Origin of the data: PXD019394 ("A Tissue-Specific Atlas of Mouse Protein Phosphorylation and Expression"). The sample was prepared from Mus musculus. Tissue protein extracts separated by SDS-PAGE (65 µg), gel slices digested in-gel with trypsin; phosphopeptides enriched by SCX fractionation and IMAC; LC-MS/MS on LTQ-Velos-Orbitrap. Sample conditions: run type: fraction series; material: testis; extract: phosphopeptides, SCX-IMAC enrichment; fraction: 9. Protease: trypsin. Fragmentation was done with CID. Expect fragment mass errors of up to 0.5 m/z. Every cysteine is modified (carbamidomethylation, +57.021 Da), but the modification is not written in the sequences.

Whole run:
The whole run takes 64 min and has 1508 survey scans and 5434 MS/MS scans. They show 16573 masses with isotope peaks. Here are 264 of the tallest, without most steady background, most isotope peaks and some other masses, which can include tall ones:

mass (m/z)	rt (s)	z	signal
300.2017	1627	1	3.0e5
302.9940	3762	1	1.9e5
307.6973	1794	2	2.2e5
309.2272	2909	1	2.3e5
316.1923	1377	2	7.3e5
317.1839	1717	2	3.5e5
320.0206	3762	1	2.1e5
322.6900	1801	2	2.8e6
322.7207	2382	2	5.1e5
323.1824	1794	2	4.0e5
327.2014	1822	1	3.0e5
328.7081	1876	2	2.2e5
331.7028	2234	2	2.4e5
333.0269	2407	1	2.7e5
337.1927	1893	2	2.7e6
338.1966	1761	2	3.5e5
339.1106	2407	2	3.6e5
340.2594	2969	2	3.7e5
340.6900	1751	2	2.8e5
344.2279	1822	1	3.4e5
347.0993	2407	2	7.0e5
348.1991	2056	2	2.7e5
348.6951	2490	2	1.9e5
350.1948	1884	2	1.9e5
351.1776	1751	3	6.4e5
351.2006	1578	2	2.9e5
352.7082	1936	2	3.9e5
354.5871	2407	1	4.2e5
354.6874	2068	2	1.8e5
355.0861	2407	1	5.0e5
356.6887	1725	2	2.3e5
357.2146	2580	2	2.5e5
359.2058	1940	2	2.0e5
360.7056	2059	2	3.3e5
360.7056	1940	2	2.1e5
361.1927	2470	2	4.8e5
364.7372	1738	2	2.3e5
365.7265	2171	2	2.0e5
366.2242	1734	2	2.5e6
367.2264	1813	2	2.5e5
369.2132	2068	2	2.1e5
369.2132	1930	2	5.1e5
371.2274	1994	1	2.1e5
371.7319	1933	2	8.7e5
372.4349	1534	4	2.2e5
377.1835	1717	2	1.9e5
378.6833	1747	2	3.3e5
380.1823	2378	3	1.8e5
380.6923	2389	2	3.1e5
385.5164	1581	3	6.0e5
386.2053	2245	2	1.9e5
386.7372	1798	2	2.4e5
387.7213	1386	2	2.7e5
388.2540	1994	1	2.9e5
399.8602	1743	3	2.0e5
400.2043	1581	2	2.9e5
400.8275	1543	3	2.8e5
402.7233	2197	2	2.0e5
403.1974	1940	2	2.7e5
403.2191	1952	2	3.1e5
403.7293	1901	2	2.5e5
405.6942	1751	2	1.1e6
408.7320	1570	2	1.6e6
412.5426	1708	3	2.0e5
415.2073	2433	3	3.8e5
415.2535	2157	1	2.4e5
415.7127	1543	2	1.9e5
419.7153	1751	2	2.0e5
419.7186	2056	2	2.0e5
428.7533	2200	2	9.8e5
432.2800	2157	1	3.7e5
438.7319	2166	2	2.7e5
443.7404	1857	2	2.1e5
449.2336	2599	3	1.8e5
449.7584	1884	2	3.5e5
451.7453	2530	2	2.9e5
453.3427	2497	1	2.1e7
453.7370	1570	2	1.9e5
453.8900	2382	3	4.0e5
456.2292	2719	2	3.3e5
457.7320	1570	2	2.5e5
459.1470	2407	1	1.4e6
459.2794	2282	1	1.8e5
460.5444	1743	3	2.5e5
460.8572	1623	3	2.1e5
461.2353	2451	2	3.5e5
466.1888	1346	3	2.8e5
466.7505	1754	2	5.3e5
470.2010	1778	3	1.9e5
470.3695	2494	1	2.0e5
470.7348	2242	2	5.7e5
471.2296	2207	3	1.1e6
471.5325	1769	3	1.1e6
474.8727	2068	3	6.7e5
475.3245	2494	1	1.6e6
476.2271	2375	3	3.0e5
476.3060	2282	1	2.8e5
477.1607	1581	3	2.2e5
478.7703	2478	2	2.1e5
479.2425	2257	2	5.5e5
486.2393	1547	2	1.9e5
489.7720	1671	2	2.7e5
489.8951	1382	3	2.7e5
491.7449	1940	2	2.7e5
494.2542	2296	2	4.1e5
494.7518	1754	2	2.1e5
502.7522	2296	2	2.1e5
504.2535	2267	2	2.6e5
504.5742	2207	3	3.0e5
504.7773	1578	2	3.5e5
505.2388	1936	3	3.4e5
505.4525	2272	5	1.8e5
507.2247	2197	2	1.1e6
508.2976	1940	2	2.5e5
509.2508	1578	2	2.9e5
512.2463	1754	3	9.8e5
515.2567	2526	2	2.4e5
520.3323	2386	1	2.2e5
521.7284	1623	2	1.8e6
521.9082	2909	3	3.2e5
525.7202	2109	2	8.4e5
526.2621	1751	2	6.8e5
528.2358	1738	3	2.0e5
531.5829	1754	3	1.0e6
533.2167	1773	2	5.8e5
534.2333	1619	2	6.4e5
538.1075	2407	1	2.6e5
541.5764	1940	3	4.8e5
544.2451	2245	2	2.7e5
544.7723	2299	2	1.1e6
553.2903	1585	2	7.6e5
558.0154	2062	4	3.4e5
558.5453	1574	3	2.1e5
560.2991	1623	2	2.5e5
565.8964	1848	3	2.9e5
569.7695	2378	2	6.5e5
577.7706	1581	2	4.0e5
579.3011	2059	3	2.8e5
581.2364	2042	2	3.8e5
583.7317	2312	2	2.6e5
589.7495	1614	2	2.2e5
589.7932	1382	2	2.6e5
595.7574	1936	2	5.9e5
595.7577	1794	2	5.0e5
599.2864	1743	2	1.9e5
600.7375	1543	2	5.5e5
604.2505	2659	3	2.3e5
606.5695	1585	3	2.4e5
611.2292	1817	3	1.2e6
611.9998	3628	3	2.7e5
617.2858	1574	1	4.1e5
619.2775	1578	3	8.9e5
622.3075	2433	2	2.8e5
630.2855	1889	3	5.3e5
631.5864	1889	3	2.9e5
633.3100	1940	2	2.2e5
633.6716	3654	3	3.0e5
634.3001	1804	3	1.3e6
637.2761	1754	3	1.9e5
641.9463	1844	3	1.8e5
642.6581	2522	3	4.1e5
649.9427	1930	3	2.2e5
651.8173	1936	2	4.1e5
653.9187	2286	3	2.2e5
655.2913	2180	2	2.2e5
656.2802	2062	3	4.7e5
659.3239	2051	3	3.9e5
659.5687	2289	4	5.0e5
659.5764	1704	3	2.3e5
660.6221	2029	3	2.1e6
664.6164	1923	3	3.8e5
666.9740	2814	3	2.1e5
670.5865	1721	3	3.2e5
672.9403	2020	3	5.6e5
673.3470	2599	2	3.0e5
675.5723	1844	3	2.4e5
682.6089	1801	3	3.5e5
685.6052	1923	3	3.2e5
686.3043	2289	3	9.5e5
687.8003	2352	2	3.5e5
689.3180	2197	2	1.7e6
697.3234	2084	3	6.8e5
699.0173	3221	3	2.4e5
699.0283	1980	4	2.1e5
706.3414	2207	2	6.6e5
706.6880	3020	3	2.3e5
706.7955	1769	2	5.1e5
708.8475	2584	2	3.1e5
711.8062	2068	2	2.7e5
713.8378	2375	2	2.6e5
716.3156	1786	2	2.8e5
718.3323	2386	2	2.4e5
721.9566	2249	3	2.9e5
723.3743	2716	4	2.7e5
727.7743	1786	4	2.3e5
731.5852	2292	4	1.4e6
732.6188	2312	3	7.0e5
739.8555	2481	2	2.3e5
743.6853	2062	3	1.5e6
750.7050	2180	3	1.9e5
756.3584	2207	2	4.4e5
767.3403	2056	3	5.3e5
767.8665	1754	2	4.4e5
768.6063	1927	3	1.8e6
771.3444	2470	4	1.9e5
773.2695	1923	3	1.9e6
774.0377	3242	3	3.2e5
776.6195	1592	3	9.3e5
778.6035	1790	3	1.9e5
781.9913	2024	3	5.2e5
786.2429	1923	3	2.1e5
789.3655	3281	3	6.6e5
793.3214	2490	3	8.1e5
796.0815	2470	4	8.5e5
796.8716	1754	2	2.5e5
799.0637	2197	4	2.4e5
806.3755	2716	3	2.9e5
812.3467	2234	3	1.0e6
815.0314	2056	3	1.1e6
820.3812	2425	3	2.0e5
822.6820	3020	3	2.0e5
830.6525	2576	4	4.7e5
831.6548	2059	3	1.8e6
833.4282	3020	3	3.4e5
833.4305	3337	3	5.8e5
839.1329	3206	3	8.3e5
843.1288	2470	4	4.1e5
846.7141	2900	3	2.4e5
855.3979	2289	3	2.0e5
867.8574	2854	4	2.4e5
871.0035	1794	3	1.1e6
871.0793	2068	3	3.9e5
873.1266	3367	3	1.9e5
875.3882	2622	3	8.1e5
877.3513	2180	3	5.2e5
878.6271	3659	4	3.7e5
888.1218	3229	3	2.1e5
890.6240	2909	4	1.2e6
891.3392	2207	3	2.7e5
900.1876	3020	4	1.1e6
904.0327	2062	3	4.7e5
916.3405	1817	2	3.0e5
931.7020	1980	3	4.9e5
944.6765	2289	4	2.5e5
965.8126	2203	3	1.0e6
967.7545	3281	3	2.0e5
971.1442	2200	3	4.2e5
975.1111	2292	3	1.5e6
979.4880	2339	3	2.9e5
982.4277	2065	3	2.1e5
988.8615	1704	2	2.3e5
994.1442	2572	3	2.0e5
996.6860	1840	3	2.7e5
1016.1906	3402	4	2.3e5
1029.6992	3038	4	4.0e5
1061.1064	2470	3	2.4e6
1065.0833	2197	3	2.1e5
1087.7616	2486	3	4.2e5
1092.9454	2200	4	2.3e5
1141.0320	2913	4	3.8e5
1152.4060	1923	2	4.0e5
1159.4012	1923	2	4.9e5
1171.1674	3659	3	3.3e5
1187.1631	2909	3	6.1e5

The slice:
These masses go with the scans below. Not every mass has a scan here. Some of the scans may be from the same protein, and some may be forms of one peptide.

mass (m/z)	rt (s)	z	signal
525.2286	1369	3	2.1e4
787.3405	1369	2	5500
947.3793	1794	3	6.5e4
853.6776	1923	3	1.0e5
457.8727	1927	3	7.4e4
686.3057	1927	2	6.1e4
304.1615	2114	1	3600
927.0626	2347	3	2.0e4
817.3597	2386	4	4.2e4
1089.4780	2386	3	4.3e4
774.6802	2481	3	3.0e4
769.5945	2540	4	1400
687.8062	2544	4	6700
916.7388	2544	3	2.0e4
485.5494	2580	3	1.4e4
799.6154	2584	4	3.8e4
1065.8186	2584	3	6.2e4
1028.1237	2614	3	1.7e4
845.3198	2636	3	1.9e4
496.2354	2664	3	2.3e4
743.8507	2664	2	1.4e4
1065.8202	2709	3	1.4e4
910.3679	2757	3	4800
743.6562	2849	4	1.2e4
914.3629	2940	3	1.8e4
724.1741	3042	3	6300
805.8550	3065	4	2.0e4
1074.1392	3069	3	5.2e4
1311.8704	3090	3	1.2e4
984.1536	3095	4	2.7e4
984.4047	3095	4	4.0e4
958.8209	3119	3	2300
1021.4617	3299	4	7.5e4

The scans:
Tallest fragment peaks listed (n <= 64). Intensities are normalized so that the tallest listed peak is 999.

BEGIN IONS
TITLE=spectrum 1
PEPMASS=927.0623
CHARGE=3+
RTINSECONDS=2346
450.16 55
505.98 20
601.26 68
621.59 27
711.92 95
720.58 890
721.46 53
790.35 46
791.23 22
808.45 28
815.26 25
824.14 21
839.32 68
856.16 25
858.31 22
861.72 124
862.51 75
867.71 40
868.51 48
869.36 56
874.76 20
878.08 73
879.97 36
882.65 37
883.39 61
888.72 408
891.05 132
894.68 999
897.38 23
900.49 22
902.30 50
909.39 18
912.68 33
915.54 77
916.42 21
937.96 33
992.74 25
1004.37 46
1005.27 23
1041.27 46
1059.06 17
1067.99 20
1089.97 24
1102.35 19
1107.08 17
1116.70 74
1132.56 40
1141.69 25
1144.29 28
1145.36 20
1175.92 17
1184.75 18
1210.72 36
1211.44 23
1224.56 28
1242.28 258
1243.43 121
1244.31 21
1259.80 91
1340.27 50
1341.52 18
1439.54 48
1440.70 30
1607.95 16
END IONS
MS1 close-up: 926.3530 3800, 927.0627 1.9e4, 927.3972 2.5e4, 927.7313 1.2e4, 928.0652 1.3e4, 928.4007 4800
Labelled peaks: 601.26: y(5)+, 1004.37: y(8)+, 1132.56: y(9)+, 1439.54: y(12)+, 720.58: y(12)++, 897.38: y(16)++, 1340.27: b(11)+, 824.14: b(14)++, 888.72: b(15)++, 450.16: b(4)-H3PO4+, 1242.28: b(11)-H3PO4+, 621.59: b(11)-H3PO4++, 839.32: b(15)-H3PO4++, 1210.72: b(21)-H3PO4++, 1259.80: b(21)++ or y(21)-H2O++, 894.68: p-H3PO4+++, 1005.27: y(8)+ M+1, 1243.43: b(11)-H3PO4+ M+1, 1440.70: y(12)+ M+1
Best candidate: SRS[+79.9663]HPCT[+79.9663]PVGTPPLQNCEPIESR
Certainty: speculative
Next best: S[+79.9663]RSHPCT[+79.9663]PVGTPPLQNCEPIESR [speculative]; SRSHPCT[+79.9663]PVGT[+79.9663]PPLQNCEPIESR [speculative]; SRS[+79.9663]HPCTPVGT[+79.9663]PPLQNCEPIESR [speculative]
Too few site-determining ions to place the modification firmly.

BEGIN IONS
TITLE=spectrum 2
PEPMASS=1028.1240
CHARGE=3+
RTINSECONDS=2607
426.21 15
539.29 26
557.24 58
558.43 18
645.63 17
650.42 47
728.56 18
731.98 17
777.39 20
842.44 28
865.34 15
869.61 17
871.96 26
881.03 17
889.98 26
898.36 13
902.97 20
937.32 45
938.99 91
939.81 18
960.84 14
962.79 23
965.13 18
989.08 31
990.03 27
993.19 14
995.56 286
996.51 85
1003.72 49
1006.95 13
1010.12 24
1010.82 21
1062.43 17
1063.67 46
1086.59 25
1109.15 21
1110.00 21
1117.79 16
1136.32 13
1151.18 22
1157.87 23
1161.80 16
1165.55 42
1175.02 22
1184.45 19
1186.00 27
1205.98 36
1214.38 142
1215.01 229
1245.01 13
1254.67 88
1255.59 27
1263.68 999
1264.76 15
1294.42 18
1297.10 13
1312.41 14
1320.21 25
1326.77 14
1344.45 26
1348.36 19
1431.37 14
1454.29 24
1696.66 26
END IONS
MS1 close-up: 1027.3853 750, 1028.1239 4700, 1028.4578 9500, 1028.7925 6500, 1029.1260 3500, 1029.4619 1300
Labelled peaks: 1063.67: y(9)+, 777.39: y(13)++, 938.99: y(15)++, 1215.01: y(20)++, 1263.68: y(21)++, 1320.21: y(22)++, 557.24: b(6)+, 889.98: y(15)-H3PO4++, 1205.98: y(20)-H2O++, 539.29: b(6)-H2O+, 1010.12: b(19)-H3PO4++, 995.56: p-H3PO4+++, 558.43: b(6)+ M+1
Best candidate: TGDLGIPPNPEDRS[+79.9663]PS[+79.9663]PEPIYNSEGKR
Certainty: firm
Next best: none found

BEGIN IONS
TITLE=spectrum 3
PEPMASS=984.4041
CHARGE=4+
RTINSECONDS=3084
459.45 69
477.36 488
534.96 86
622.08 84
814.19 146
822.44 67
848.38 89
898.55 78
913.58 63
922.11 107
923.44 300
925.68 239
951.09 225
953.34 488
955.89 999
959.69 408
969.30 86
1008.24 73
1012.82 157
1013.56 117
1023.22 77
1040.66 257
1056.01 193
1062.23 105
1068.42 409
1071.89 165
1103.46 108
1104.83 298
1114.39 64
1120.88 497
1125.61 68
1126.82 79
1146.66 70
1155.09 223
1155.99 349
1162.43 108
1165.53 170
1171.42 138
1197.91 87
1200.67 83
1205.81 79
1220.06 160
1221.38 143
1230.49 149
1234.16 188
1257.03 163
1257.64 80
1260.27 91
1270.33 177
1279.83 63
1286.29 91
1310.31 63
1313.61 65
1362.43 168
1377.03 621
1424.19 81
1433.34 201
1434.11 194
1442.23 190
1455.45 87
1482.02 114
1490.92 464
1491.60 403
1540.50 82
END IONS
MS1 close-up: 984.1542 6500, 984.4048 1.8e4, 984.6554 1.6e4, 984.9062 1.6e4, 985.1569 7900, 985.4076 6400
Labelled peaks: 622.08: y(6)+, 953.34: y(9)+, 477.36: y(9)++, 1068.42: y(10)+, 534.96: y(10)++, 951.09: b(8)+, 1120.88: b(19)++, 1377.03: b(23)++, 1433.34: b(24)++, 955.89: b(24)+++, 1490.92: b(25)++, 1056.01: b(27)+++, 1200.67: b(31)+++, 1234.16: b(32)+++, 1205.81: y(22)-H3PO4++, 822.44: b(15)-H3PO4++, 1442.23: b(25)-H3PO4++, 1482.02: b(25)-H2O++, 1023.22: b(27)-H3PO4+++, 1071.89: b(19)-H3PO4++ or b(18)++, 1104.83: b(28)+++ or y(20)-H3PO4++, 1270.33: b(22)-H3PO4++ or y(23)-H3PO4++, 959.69: p-H3PO4++++
Best candidate: HS[+79.9663]LEAGYICDAESDLDERVS[+79.9663]DDDLDPSFTVSTSK selected as M+1
Certainty: tentative
Next best: HSLEAGYICDAES[+79.9663]DLDERVS[+79.9663]DDDLDPSFTVSTSK selected as M+1 [speculative]; HS[+79.9663]LEAGYICDAES[+79.9663]DLDERVSDDDLDPSFTVSTSK selected as M+1 [speculative]
Too few site-determining ions to place the modification firmly.

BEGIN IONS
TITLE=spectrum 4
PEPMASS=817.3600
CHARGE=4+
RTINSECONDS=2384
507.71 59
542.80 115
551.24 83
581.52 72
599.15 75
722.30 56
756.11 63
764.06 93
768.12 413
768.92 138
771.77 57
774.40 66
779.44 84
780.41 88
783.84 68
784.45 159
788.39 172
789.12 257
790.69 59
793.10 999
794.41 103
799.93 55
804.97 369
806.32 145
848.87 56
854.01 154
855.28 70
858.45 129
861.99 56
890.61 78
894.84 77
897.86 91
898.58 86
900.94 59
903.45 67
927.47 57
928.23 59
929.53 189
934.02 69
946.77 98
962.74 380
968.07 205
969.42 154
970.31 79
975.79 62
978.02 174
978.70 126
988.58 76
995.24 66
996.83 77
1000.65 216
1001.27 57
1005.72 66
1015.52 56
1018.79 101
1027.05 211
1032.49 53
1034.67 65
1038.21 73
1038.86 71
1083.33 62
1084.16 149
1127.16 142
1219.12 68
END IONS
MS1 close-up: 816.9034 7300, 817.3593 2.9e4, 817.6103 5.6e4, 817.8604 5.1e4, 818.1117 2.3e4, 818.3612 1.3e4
Labelled peaks: 854.01: y(14)++, 903.45: y(15)++, 946.77: y(16)++, 1027.05: y(17)++, 1127.16: y(19)++, 962.74: y(25)+++, 1000.65: y(26)+++, 804.97: y(14)-H3PO4++, 897.86: y(16)-H3PO4++, 978.02: y(17)-H3PO4++, 1034.67: y(18)-H3PO4++, 794.41: y(6)-NH3+ or y(20)+++, 793.10: p-H3PO4++++
Best candidate: GPLNSESSNQSLCSVGS[+79.9663]LSDKEVET[+79.9663]PEKK
Certainty: tentative
Next best: GPLNSESSNQSLCSVGSLS[+79.9663]DKEVET[+79.9663]PEKK [speculative]; GPLNSESSNQSLCSVGS[+79.9663]LS[+79.9663]DKEVETPEKK [speculative]
Too few site-determining ions to place the modification firmly.

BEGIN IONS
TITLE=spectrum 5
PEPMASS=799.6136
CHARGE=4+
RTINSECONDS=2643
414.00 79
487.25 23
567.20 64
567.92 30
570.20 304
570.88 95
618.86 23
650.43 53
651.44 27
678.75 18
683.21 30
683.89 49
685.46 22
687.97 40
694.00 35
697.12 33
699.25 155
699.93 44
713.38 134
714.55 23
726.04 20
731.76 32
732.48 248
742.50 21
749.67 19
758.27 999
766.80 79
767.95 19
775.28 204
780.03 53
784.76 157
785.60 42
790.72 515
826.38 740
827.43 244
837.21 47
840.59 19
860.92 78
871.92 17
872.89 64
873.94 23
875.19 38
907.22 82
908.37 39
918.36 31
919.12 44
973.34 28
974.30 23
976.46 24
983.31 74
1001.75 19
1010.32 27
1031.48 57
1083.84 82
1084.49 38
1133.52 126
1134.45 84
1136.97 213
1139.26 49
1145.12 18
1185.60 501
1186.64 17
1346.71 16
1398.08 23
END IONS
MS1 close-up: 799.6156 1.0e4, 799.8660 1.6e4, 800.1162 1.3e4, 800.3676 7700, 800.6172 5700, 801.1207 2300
Labelled peaks: 697.12: y(6)+, 907.22: y(8)+, 1133.52: y(10)+, 699.25: y(12)++, 860.92: y(14)++, 918.36: y(15)++, 1136.97: y(19)++, 1185.60: y(20)++, 790.72: y(20)+++, 713.38: b(7)+, 826.38: b(8)+, 650.43: y(12)-H3PO4++, 784.76: y(20)-H2O+++, 758.27: y(19)+++ or y(20)-H3PO4+++, 775.28: p-H3PO4++++, 714.55: b(7)+ M+1, 827.43: b(8)+ M+1, 908.37: y(8)+ M+1
Best candidate: LRTGDLGIPPNPEDRS[+79.9663]PS[+79.9663]PEPIYNSEGK
Certainty: firm
Next best: none found

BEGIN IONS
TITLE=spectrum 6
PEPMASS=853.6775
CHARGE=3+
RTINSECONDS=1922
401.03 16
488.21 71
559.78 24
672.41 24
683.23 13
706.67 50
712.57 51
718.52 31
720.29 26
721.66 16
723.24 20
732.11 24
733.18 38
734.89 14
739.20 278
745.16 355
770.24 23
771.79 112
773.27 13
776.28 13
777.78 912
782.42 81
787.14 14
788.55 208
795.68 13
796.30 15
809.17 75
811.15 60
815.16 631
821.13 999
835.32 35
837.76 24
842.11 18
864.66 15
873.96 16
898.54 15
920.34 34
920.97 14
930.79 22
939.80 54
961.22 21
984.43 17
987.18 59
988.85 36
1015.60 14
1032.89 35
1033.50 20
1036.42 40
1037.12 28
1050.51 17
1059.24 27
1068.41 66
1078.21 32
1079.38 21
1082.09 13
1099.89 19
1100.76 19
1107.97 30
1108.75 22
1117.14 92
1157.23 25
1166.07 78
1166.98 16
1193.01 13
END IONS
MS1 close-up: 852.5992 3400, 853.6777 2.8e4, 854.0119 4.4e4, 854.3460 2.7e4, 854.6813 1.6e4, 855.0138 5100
Labelled peaks: 488.21: y(6)+, 770.24: y(8)+, 920.34: y(17)++, 988.85: y(18)++, 1166.07: y(21)++, 777.78: y(21)+++, 720.29: b(6)+, 835.32: b(7)+, 1036.42: b(17)++, 672.41: y(8)-H3PO4+, 939.80: y(18)-H3PO4++, 1032.89: y(19)-H3PO4++, 1068.41: y(20)-H3PO4++, 739.20: y(20)-H2O+++ or b(21)-H3PO4+++, 745.16: y(21)-H3PO4+++ or y(20)+++, 771.79: y(21)-H2O+++ or b(21)+++, 1117.14: y(21)-H3PO4++ or y(20)++, 821.13: p-H3PO4+++
Best candidate: VEPAWHDQDETS[+79.9663]SVKS[+79.9663]DGAGGAR
Certainty: tentative
Next best: VEPAWHDQDETSS[+79.9663]VKS[+79.9663]DGAGGAR [speculative]; VEPAWHDQDET[+79.9663]SSVKS[+79.9663]DGAGGAR [speculative]
Too few site-determining ions to place the modification firmly.

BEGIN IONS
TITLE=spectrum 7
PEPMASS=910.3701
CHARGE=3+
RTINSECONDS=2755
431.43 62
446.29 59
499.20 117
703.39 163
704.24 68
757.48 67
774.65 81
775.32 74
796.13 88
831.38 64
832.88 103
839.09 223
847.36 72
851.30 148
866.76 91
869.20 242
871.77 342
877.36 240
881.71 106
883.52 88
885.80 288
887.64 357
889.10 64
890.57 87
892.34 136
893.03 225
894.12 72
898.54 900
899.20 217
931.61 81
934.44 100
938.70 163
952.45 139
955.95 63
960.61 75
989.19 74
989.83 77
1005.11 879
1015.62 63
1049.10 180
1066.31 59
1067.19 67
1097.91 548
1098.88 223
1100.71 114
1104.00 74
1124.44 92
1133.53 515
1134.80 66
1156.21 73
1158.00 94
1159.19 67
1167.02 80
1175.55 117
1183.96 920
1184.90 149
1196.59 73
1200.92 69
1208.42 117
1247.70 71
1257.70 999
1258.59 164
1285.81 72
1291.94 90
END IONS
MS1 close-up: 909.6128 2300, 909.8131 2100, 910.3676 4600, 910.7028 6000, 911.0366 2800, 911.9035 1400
Labelled peaks: 431.43: y(7)++, 774.65: y(12)++, 1005.11: y(16)++, 1097.91: y(17)++, 1133.53: y(18)++, 1183.96: y(19)++, 1257.70: y(20)++, 1066.31: b(9)+, 1291.94: b(21)++, 952.45: y(15)-H2O++, 955.95: y(16)-H3PO4++, 1049.10: y(17)-H3PO4++, 1124.44: y(18)-H2O++, 1208.42: y(20)-H3PO4++, 446.29: b(4)-H2O+, 703.39: b(6)-H2O+, 885.80: b(15)-H3PO4++
Best candidate: NTFTAWSEEDS[+79.9663]DYEIDDRDVNK
Certainty: good
Next best: NTFTAWS[+79.9663]EEDSDYEIDDRDVNK [speculative]
Too few site-determining ions to place the modification firmly.

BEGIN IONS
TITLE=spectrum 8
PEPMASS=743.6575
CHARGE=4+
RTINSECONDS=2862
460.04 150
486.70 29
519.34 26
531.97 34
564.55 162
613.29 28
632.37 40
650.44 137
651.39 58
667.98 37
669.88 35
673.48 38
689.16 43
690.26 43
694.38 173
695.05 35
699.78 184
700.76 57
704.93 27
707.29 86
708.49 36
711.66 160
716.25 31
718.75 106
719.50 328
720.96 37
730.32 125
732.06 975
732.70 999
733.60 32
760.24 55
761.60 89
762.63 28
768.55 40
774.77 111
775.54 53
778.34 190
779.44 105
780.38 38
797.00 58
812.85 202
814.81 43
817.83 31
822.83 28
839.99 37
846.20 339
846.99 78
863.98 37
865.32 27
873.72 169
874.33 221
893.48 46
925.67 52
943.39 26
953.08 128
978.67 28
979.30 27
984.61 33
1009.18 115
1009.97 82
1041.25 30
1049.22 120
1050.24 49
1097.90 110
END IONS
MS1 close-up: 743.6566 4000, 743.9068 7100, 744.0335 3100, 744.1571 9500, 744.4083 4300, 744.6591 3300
Labelled peaks: 460.04: y(9)++, 846.20: y(16)++, 1049.22: y(20)++, 1097.90: y(21)++, 732.06: y(21)+++, 774.77: y(23)+++, 650.44: b(7)+, 707.29: b(8)+, 778.34: b(9)+, 978.67: b(21)-H3PO4++, 719.50: p-H3PO4++++, 651.39: b(7)+ M+1, 708.49: b(8)+ M+1, 779.44: b(9)+ M+1
Best candidate: TPPGALLGAPPPLVPAPRPSS[+79.9663]PPRAPGPAR
Certainty: fair
Next best: TPPGALLGAPPPLVPAPRPS[+79.9663]SPPRAPGPAR [speculative]
Too few site-determining ions to place the modification firmly.

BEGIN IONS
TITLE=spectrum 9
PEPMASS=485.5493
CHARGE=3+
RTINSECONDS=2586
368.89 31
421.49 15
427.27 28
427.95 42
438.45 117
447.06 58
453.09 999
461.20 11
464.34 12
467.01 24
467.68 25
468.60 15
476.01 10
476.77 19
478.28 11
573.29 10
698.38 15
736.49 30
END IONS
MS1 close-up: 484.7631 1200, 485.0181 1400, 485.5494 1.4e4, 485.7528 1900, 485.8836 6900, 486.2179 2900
Labelled peaks: none
Best candidate: unknown

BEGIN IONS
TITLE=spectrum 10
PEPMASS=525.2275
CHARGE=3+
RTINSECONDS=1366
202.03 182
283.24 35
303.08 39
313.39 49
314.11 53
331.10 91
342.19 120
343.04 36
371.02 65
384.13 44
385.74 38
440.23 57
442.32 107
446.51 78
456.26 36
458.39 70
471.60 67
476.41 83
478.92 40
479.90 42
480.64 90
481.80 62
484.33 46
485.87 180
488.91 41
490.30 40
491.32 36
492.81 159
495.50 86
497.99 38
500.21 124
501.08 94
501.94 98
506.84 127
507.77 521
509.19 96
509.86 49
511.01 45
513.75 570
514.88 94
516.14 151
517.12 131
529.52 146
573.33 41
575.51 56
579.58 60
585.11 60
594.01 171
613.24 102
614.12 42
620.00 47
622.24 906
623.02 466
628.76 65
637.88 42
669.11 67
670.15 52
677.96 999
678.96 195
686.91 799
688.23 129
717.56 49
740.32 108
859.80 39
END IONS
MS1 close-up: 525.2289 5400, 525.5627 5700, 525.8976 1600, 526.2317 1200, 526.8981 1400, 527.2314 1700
Labelled peaks: 516.14: y(5)+, 342.19: y(6)++, 385.74: y(7)++, 442.32: y(8)++, 485.87: y(9)++, 594.01: y(11)++, 622.24: y(12)++, 686.91: y(13)++, 202.03: b(2)+, 331.10: b(3)+, 573.33: y(12)-H3PO4++, 613.24: y(12)-H2O++, 637.88: y(13)-H3PO4++, 677.96: y(13)-H2O++, 371.02: b(4)-NH3+, 500.21: b(5)-NH3+, 303.08: a(3)+, 480.64: b(10)-H3PO4++ or y(10)-H3PO4++, 492.81: p-H3PO4+++
Best candidate: SNEGESSLSS[+79.9663]PKGSK
Certainty: good
Next best: SNEGESSLS[+79.9663]SPKGSK [speculative]
Too few site-determining ions to place the modification firmly.

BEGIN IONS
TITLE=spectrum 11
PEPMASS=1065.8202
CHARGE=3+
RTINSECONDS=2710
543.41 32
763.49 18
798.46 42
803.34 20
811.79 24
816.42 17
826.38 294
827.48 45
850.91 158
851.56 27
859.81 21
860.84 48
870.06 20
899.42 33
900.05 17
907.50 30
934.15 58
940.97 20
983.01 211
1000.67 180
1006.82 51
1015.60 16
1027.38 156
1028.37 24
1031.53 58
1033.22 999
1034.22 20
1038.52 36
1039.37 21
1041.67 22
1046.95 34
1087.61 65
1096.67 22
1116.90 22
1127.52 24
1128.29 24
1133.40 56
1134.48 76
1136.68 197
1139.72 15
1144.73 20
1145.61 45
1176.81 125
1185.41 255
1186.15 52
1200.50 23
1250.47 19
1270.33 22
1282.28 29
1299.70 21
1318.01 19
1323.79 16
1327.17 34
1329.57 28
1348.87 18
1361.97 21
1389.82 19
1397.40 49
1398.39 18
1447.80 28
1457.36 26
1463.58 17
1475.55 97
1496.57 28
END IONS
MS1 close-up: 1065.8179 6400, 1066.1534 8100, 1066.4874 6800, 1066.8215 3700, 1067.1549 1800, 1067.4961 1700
The same neutral mass as scan 5, in a different charge state. Shared peaks include scan 5's b(8)+, y(10)+, y(14)++ and y(20)++.
Labelled peaks: 1133.40: y(10)+, 1397.40: y(12)+, 860.84: y(14)++, 1185.41: y(20)++, 1270.33: y(22)++, 1327.17: y(23)++, 826.38: b(8)+, 1134.48: b(11)+, 1475.55: b(14)+, 1496.57: b(26)++, 811.79: y(14)-H3PO4++, 850.91: b(16)-H3PO4++, 899.42: b(17)-H3PO4++, 1447.80: b(26)-H3PO4++, 983.01: y(16)++ or b(18)-H3PO4++, 1176.81: y(20)-NH3++ or y(20)-H2O++, 1033.22: p-H3PO4+++, 827.48: b(8)+ M+1, 1398.39: y(12)+ M+1
Best candidate: LRTGDLGIPPNPEDRS[+79.9663]PS[+79.9663]PEPIYNSEGK
Certainty: firm
Next best: none found

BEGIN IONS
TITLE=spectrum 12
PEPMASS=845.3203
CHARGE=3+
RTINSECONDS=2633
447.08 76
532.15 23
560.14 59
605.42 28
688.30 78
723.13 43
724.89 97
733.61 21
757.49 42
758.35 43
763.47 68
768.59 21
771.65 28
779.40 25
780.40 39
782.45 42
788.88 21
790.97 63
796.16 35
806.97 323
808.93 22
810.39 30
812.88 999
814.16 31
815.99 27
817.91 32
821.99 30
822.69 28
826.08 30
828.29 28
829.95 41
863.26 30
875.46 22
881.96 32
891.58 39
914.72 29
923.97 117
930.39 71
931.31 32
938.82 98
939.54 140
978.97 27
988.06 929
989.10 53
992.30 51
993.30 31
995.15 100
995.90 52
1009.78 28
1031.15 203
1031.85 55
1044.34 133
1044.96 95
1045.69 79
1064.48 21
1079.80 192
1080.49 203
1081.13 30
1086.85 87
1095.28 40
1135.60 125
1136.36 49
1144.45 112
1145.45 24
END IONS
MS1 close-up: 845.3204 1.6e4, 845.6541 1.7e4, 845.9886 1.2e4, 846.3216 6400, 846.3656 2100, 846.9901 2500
Labelled peaks: 782.45: y(12)++, 988.06: y(15)++, 1079.80: y(17)++, 1144.45: y(18)++, 806.97: y(19)+++, 447.08: b(4)+, 560.14: b(5)+, 938.82: y(15)-H3PO4++, 1135.60: y(18)-H2O++, 1031.15: y(17)-H3PO4++ or b(17)-H2O++, 1044.34: y(16)++ or a(9)+, 812.88: p-H3PO4+++
Best candidate: DMEAIS[+79.9663]EDTDFEEEDEIT[+79.9663]KK
Certainty: tentative
Next best: DMEAIS[+79.9663]EDT[+79.9663]DFEEEDEITKK [speculative]; DMEAISEDT[+79.9663]DFEEEDEIT[+79.9663]KK [speculative]
Too few site-determining ions to place the modification firmly.

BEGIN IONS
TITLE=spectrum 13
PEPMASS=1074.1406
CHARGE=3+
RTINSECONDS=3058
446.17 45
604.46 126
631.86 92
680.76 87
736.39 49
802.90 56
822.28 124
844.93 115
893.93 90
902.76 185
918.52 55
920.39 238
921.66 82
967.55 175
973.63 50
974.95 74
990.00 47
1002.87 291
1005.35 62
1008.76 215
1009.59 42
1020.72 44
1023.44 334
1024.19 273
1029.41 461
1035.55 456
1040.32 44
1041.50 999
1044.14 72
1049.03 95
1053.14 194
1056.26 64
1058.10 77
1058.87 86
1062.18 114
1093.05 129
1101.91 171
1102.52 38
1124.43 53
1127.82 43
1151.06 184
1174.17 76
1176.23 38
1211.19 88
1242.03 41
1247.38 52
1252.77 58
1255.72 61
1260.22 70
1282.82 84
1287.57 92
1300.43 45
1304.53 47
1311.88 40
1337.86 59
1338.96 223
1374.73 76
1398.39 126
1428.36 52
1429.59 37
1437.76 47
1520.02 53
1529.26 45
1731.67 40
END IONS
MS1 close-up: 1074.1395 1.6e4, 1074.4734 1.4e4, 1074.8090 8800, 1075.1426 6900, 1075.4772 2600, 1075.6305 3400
Labelled peaks: 446.17: y(4)+, 920.39: y(8)+, 1287.57: y(11)+, 1731.67: y(15)+, 1023.44: y(18)++, 1260.22: y(22)++, 1247.38: b(10)+, 680.76: b(11)++, 802.90: b(13)++, 902.76: b(15)++, 967.55: b(16)++, 1024.19: b(17)++, 1304.53: b(22)++, 822.28: y(8)-H3PO4+, 1211.19: y(22)-H3PO4++, 604.46: b(5)-H3PO4+, 631.86: b(11)-H3PO4++, 893.93: b(15)-H2O++, 918.52: b(16)-H3PO4++, 974.95: b(17)-H3PO4++, 1101.91: b(19)-H3PO4++, 1255.72: b(22)-H3PO4++, 1338.96: b(23)-H3PO4++, 1035.55: a(8)+, 1058.87: b(18)-H2O++ or b(18)-NH3++, 1041.50: p-H3PO4+++
Best candidate: HQVRT[+79.9663]PS[+79.9663]PLALEDTVELSS[+79.9663]PPLS[+79.9663]PTTK
Certainty: good
Next best: HQVRT[+79.9663]PS[+79.9663]PLALEDTVELS[+79.9663]SPPLS[+79.9663]PTTK [speculative]
Too few site-determining ions to place the modification firmly.

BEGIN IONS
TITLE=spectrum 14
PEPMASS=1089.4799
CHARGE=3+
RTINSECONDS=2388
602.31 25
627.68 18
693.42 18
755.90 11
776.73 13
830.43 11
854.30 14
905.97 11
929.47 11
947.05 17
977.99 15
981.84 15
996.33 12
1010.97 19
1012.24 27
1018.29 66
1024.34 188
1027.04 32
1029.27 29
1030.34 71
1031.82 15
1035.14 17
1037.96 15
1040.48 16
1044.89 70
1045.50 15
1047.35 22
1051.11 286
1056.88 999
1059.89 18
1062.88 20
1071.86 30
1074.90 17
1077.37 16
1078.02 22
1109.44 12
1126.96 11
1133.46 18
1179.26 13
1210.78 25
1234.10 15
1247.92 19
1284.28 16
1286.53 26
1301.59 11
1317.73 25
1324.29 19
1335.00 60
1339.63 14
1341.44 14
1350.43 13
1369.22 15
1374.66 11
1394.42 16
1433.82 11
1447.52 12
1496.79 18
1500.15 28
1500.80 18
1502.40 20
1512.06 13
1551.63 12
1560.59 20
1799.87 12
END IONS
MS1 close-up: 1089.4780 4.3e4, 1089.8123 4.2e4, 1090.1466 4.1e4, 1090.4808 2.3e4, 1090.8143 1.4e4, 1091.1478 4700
Labelled peaks: 602.31: y(5)+, 1027.04: y(17)++, 1500.15: y(26)++, 1078.02: y(19)-H3PO4++, 1286.53: y(23)-H3PO4++, 1799.87: b(18)-H3PO4+, 1024.34: b(19)-H2O++ or b(19)-NH3++, 1056.88: p-H3PO4+++
Best candidate: GPLNSESSNQSLCSVGS[+79.9663]LS[+79.9663]DKEVETPEKK
Certainty: tentative
Next best: GPLNSESSNQSLCS[+79.9663]VGSLS[+79.9663]DKEVETPEKK [speculative]; GPLNSESSNQSLCS[+79.9663]VGS[+79.9663]LSDKEVETPEKK [speculative]
Too few site-determining ions to place the modification firmly.

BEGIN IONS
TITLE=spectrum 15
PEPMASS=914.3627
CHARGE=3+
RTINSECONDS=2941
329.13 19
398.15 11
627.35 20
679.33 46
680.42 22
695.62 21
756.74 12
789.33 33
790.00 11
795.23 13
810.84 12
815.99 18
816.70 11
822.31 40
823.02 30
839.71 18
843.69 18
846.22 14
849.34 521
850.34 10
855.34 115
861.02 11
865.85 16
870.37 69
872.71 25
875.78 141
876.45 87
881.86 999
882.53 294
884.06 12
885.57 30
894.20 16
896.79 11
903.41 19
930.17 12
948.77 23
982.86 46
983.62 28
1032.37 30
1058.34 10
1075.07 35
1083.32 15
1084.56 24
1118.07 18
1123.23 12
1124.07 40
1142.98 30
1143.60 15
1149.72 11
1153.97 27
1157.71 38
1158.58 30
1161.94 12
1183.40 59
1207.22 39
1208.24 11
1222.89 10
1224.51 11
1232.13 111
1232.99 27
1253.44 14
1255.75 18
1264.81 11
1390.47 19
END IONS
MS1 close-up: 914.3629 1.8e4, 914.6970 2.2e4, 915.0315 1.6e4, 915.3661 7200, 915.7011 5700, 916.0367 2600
Labelled peaks: 679.33: y(5)+, 1207.22: y(18)++, 1153.97: b(18)++, 1232.13: b(19)++, 627.35: b(11)-H3PO4++, 982.86: b(16)-H3PO4++, 1183.40: b(19)-H3PO4++, 789.33: b(19)-H3PO4+++, 881.86: p-H3PO4+++, 680.42: y(5)+ M+1
Best candidate: GRDS[+79.9663]PYQSRGS[+79.9663]PHYFS[+79.9663]PFRPY
Certainty: fair
Next best: GRDS[+79.9663]PYQS[+79.9663]RGSPHYFS[+79.9663]PFRPY [speculative]
Too few site-determining ions to place the modification firmly.

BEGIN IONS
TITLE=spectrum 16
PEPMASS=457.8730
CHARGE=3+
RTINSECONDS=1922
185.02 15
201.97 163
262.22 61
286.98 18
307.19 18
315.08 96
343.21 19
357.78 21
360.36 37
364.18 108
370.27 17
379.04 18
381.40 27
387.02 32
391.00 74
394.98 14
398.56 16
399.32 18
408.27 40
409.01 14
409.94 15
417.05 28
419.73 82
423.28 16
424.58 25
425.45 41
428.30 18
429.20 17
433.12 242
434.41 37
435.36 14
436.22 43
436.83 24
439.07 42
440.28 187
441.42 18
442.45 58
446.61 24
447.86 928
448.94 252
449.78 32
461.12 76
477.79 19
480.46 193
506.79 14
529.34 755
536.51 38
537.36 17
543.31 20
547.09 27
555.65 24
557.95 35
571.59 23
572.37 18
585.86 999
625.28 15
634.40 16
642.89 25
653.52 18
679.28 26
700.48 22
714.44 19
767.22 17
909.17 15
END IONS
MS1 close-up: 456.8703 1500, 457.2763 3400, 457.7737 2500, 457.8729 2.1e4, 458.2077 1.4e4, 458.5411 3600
Labelled peaks: 262.22: y(2)+, 364.18: y(6)++, 447.86: y(7)++, 529.34: y(8)++, 585.86: y(9)++, 642.89: y(10)++, 201.97: b(2)+, 315.08: b(3)+, 555.65: b(9)++, 480.46: y(8)-H3PO4++, 461.12: b(4)-NH3+
Best candidate: SNLYS[+79.9663]PPRDSR
Certainty: firm
Next best: none found

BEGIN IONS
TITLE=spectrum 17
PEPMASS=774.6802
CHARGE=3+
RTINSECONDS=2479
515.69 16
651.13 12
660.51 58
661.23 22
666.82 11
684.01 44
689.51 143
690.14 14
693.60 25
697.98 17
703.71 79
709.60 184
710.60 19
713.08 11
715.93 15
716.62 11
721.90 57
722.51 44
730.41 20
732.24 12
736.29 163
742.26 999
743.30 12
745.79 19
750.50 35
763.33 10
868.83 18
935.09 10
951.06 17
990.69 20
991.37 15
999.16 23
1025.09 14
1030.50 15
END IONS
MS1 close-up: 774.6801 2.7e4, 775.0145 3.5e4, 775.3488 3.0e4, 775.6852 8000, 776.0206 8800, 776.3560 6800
Labelled peaks: 660.51: y(5)+, 999.16: y(16)++, 689.51: y(17)-H2O+++, 742.26: p-H3PO4+++
Best candidate: S[+79.9663]ASQS[+79.9663]SLDKLDQELKEQQK
Certainty: speculative
Next best: S[+79.9663]ASQSS[+79.9663]LDKLDQELKEQQK [speculative]; SAS[+79.9663]QS[+79.9663]SLDKLDQELKEQQK [speculative]; SAS[+79.9663]QSS[+79.9663]LDKLDQELKEQQK [speculative]
Too few site-determining ions to place the modification firmly.

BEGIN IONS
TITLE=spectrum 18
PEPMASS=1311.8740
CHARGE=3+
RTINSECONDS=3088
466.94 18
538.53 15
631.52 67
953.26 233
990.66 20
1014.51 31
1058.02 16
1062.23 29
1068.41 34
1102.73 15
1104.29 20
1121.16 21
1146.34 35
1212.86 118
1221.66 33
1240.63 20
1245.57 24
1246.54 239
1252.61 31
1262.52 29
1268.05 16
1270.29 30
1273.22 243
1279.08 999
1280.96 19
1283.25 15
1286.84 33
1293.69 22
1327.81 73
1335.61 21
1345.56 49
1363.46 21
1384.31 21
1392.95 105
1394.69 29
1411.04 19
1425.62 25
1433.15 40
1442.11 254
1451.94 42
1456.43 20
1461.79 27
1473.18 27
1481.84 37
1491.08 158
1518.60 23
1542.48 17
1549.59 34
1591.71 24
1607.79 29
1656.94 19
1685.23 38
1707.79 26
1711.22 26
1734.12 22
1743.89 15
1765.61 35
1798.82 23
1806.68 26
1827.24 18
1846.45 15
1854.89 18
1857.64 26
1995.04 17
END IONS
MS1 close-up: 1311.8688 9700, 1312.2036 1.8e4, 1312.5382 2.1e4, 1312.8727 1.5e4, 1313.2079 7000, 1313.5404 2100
Labelled peaks: 953.26: y(9)+, 1068.41: y(10)+, 1451.94: y(25)++, 1734.12: y(30)++, 1798.82: y(31)++, 1146.34: b(10)+, 1121.16: b(19)++, 1491.08: b(25)++, 990.66: y(18)-H3PO4++, 1245.57: y(22)-H3PO4++, 1345.56: y(24)-H3PO4++, 1685.23: y(30)-H3PO4++, 1212.86: b(21)-H3PO4++, 1270.29: b(22)-H3PO4++, 1327.81: b(23)-H3PO4++, 1384.31: b(24)-H3PO4++, 1442.11: b(25)-H3PO4++, 1607.79: b(28)-H3PO4++, 1707.79: b(30)-H3PO4++, 1279.08: p-H3PO4+++
Best candidate: HSLEAGYICDAES[+79.9663]DLDERVS[+79.9663]DDDLDPSFTVSTSK
Certainty: firm
Next best: none found

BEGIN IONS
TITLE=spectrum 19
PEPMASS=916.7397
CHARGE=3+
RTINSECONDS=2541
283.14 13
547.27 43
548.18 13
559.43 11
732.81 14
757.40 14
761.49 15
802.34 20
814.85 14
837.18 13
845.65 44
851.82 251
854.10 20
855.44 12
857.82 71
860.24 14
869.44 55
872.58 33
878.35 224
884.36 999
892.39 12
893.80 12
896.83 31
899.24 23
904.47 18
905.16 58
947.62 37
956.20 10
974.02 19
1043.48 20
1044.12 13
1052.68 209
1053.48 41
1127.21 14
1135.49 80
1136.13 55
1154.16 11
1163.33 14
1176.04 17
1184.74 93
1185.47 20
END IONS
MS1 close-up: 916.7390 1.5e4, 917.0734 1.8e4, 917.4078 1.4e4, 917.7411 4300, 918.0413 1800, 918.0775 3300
Labelled peaks: 869.44: y(16)++, 947.62: y(18)++, 1052.68: y(20)++, 1184.74: y(22)++, 1135.49: y(22)-H3PO4++, 547.27: b(5)-H3PO4+, 884.36: p-H3PO4+++, 548.18: b(5)-H3PO4+ M+1
Best candidate: GRS[+79.9663]PS[+79.9663]PLGVGSETFREEGGESTPVR
Certainty: good
Next best: none found

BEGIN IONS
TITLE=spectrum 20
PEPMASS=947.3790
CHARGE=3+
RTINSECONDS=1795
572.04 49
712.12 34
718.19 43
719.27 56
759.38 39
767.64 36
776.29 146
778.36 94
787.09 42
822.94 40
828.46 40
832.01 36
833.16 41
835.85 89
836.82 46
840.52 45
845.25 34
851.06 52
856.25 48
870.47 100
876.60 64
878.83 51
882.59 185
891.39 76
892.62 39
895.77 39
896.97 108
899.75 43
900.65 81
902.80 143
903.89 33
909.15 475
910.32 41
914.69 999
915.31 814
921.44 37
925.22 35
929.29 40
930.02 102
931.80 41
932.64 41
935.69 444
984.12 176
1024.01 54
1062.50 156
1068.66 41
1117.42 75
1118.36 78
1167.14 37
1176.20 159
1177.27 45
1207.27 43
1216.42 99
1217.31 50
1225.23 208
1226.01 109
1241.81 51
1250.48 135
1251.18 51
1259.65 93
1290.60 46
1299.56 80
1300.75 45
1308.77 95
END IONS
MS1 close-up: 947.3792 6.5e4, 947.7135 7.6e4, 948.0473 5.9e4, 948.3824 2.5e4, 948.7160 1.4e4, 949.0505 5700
Labelled peaks: 1225.23: y(21)++, 1308.77: y(22)++, 718.19: b(6)+, 778.36: b(13)++, 835.85: b(14)++, 759.38: y(7)-NH3+, 845.25: y(8)-H3PO4+, 1259.65: y(22)-H3PO4++, 787.09: b(14)-H3PO4++, 851.06: b(15)-H3PO4++, 900.65: b(16)-H3PO4++, 984.12: b(17)-H3PO4++, 1250.48: b(22)-H3PO4++, 776.29: y(7)+ or y(13)++, 914.69: p-H3PO4+++
Best candidate: SHS[+79.9663]PTQNQSLEEHDQVS[+79.9663]PSTCSPK
Certainty: tentative
Next best: SHSPTQNQS[+79.9663]LEEHDQVS[+79.9663]PSTCSPK [speculative]; SHS[+79.9663]PTQNQSLEEHDQVSPSTCS[+79.9663]PK [speculative]; SHSPT[+79.9663]QNQSLEEHDQVS[+79.9663]PSTCSPK [speculative]
Too few site-determining ions to place the modification firmly.

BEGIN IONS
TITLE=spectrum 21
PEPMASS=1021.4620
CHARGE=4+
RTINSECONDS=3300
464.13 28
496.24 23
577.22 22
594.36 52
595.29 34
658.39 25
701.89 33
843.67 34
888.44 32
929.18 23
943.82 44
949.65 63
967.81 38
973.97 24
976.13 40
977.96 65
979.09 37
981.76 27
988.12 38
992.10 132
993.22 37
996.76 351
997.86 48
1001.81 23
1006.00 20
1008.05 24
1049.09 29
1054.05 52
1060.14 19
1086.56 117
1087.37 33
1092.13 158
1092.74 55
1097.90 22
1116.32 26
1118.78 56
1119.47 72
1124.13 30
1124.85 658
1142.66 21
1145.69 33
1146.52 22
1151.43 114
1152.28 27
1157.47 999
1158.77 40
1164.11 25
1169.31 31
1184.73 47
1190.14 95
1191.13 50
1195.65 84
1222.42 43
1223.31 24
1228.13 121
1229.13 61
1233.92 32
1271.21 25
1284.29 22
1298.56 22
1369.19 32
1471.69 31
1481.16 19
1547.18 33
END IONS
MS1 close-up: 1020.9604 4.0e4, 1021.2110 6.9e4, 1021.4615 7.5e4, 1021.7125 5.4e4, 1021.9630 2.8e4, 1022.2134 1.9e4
Labelled peaks: 658.39: y(6)+, 1008.05: y(18)++, 1471.69: y(26)++, 1086.56: y(29)+++, 1157.47: y(31)+++, 1190.14: y(32)+++, 1228.13: y(33)+++, 1092.13: y(30)-H3PO4+++, 1151.43: y(31)-H2O+++, 1195.65: y(33)-H3PO4+++, 496.24: b(5)-NH3+, 594.36: b(6)-H2O+, 1124.85: y(30)+++ or y(31)-H3PO4+++, 996.76: p-H3PO4++++
Best candidate: ATLLNVPDLSDS[+79.9663]IHS[+79.9663]ANASERDDISEIQSLASDHSGR selected as M+2
Certainty: speculative
Next best: ATLLNVPDLS[+79.9663]DS[+79.9663]IHSANASERDDISEIQSLASDHSGR selected as M+2 [speculative]; ATLLNVPDLSDS[+79.9663]IHSANAS[+79.9663]ERDDISEIQSLASDHSGR selected as M+2 [speculative]; ATLLNVPDLSDSIHS[+79.9663]ANAS[+79.9663]ERDDISEIQSLASDHSGR selected as M+2 [speculative]
Too few site-determining ions to place the modification firmly.

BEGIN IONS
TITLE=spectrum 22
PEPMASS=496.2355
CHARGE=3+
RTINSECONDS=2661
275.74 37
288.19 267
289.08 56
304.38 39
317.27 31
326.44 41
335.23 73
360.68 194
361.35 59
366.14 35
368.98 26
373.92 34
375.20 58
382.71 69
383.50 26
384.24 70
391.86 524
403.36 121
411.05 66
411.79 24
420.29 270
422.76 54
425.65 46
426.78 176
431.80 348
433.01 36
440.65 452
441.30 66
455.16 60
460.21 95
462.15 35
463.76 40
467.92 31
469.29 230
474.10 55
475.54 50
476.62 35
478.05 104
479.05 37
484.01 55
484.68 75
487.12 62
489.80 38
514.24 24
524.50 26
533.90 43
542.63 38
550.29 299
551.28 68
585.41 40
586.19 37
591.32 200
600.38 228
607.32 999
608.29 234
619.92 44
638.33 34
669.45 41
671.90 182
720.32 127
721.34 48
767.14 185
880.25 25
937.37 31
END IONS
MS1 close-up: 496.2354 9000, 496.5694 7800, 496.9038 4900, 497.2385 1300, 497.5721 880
Labelled peaks: 288.19: y(2)+, 403.36: y(3)+, 550.29: y(4)+, 607.32: y(5)+, 720.32: y(6)+, 360.68: y(6)++, 671.90: y(11)++, 638.33: b(6)+, 767.14: b(7)+, 880.25: b(8)+, 440.65: b(8)++, 937.37: b(9)+, 469.29: b(9)++, 600.38: b(11)++, 335.23: b(7)-H3PO4++, 391.86: b(8)-H3PO4++, 431.80: b(8)-H2O++, 420.29: b(9)-H3PO4++, 460.21: b(9)-H2O++, 591.32: b(11)-H2O++, 608.29: y(5)+ M+1, 721.34: y(6)+ M+1
Best candidate: GSKS[+79.9663]PTELGFDLR
Certainty: good
Next best: GS[+79.9663]KSPTELGFDLR [speculative]
Too few site-determining ions to place the modification firmly.

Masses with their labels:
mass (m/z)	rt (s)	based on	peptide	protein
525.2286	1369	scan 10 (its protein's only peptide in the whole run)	SNEGESSLSS[+79.9663]PKGSK (site uncertain)	Uncharacterized protein CXorf49 homolog (Q9D454) (rests on one peptide)
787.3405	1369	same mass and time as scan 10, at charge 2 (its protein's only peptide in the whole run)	SNEGESSLSS[+79.9663]PKGSK (site uncertain)	Uncharacterized protein CXorf49 homolog (Q9D454) (rests on one peptide)
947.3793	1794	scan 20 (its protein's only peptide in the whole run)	SHS[+79.9663]PTQNQSLEEHDQVS[+79.9663]PSTCSPK (only a guess)	Zmat1, if the peptide is right (rests on one peptide)
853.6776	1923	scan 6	VEPAWHDQDETS[+79.9663]SVKS[+79.9663]DGAGGAR (site uncertain)	Larp1
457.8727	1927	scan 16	SNLYS[+79.9663]PPRDSR	Efcab6
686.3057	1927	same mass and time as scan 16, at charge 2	SNLYS[+79.9663]PPRDSR	Efcab6
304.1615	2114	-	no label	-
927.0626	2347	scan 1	SRS[+79.9663]HPCT[+79.9663]PVGTPPLQNCEPIESR (only a guess)	Efcab6, if the peptide is right
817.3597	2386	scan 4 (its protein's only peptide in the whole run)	GPLNSESSNQSLCSVGS[+79.9663]LSDKEVET[+79.9663]PEKK (site uncertain)	Tlk2 (or a close relative) (rests on one peptide)
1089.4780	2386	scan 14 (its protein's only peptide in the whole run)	GPLNSESSNQSLCSVGS[+79.9663]LS[+79.9663]DKEVETPEKK (site uncertain)	Tlk2 (or a close relative) (rests on one peptide)
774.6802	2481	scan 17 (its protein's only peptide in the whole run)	S[+79.9663]ASQS[+79.9663]SLDKLDQELKEQQK (only a guess)	Spag9, if the peptide is right (rests on one peptide)
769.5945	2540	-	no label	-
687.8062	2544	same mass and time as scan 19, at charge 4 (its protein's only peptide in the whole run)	GRS[+79.9663]PS[+79.9663]PLGVGSETFREEGGESTPVR	Mtcl1 (rests on one peptide)
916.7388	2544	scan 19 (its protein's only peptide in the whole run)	GRS[+79.9663]PS[+79.9663]PLGVGSETFREEGGESTPVR	Mtcl1 (rests on one peptide)
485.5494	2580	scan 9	no label	-
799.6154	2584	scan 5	LRTGDLGIPPNPEDRS[+79.9663]PS[+79.9663]PEPIYNSEGK	Sf1
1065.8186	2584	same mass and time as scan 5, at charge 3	LRTGDLGIPPNPEDRS[+79.9663]PS[+79.9663]PEPIYNSEGK	Sf1
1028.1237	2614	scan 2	TGDLGIPPNPEDRS[+79.9663]PS[+79.9663]PEPIYNSEGKR	Sf1
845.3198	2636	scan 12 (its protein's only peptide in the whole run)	DMEAIS[+79.9663]EDTDFEEEDEIT[+79.9663]KK (site uncertain)	Arid4b (rests on one peptide)
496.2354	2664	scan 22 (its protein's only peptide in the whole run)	GSKS[+79.9663]PTELGFDLR (site uncertain)	Efhb (rests on one peptide)
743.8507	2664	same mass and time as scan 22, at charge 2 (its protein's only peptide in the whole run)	GSKS[+79.9663]PTELGFDLR (site uncertain)	Efhb (rests on one peptide)
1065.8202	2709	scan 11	LRTGDLGIPPNPEDRS[+79.9663]PS[+79.9663]PEPIYNSEGK	Sf1
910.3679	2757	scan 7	NTFTAWSEEDS[+79.9663]DYEIDDRDVNK (site uncertain)	Larp1
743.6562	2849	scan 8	TPPGALLGAPPPLVPAPRPSS[+79.9663]PPRAPGPAR (site uncertain)	Fbrs
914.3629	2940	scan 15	GRDS[+79.9663]PYQSRGS[+79.9663]PHYFS[+79.9663]PFRPY (site uncertain)	Srsf9
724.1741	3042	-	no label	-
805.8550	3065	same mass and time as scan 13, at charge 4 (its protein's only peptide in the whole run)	HQVRT[+79.9663]PS[+79.9663]PLALEDTVELSS[+79.9663]PPLS[+79.9663]PTTK (site uncertain)	Lsp1 (rests on one peptide)
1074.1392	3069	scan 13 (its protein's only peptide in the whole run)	HQVRT[+79.9663]PS[+79.9663]PLALEDTVELSS[+79.9663]PPLS[+79.9663]PTTK (site uncertain)	Lsp1 (rests on one peptide)
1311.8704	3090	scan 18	HSLEAGYICDAES[+79.9663]DLDERVS[+79.9663]DDDLDPSFTVSTSK	Fbrs
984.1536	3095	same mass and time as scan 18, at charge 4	HSLEAGYICDAES[+79.9663]DLDERVS[+79.9663]DDDLDPSFTVSTSK	Fbrs
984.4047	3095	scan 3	HS[+79.9663]LEAGYICDAESDLDERVS[+79.9663]DDDLDPSFTVSTSK selected as M+1 (site uncertain)	Fbrs
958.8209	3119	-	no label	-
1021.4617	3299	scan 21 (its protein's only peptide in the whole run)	ATLLNVPDLSDS[+79.9663]IHS[+79.9663]ANASERDDISEIQSLASDHSGR selected as M+2 (only a guess)	Tjp1, if the peptide is right (rests on one peptide)

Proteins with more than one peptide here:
- Scans 2, 5 and 11: 2 peptides of Splicing factor 1 (Sf1, Q64213). These scans cover residues 65-93 of its 653 residues.
- Scans 3, 8 and 18: 2 peptides of Fibrosin (Fbrs, A0A1N9PTV1). These scans cover residues 214-247 and 948-977 of its 980 residues.
- Scans 6 and 7: 2 peptides of La-related protein 1 (Larp1, Q6ZQ58). These scans cover residues 287-309 and 598-619 of its 1072 residues.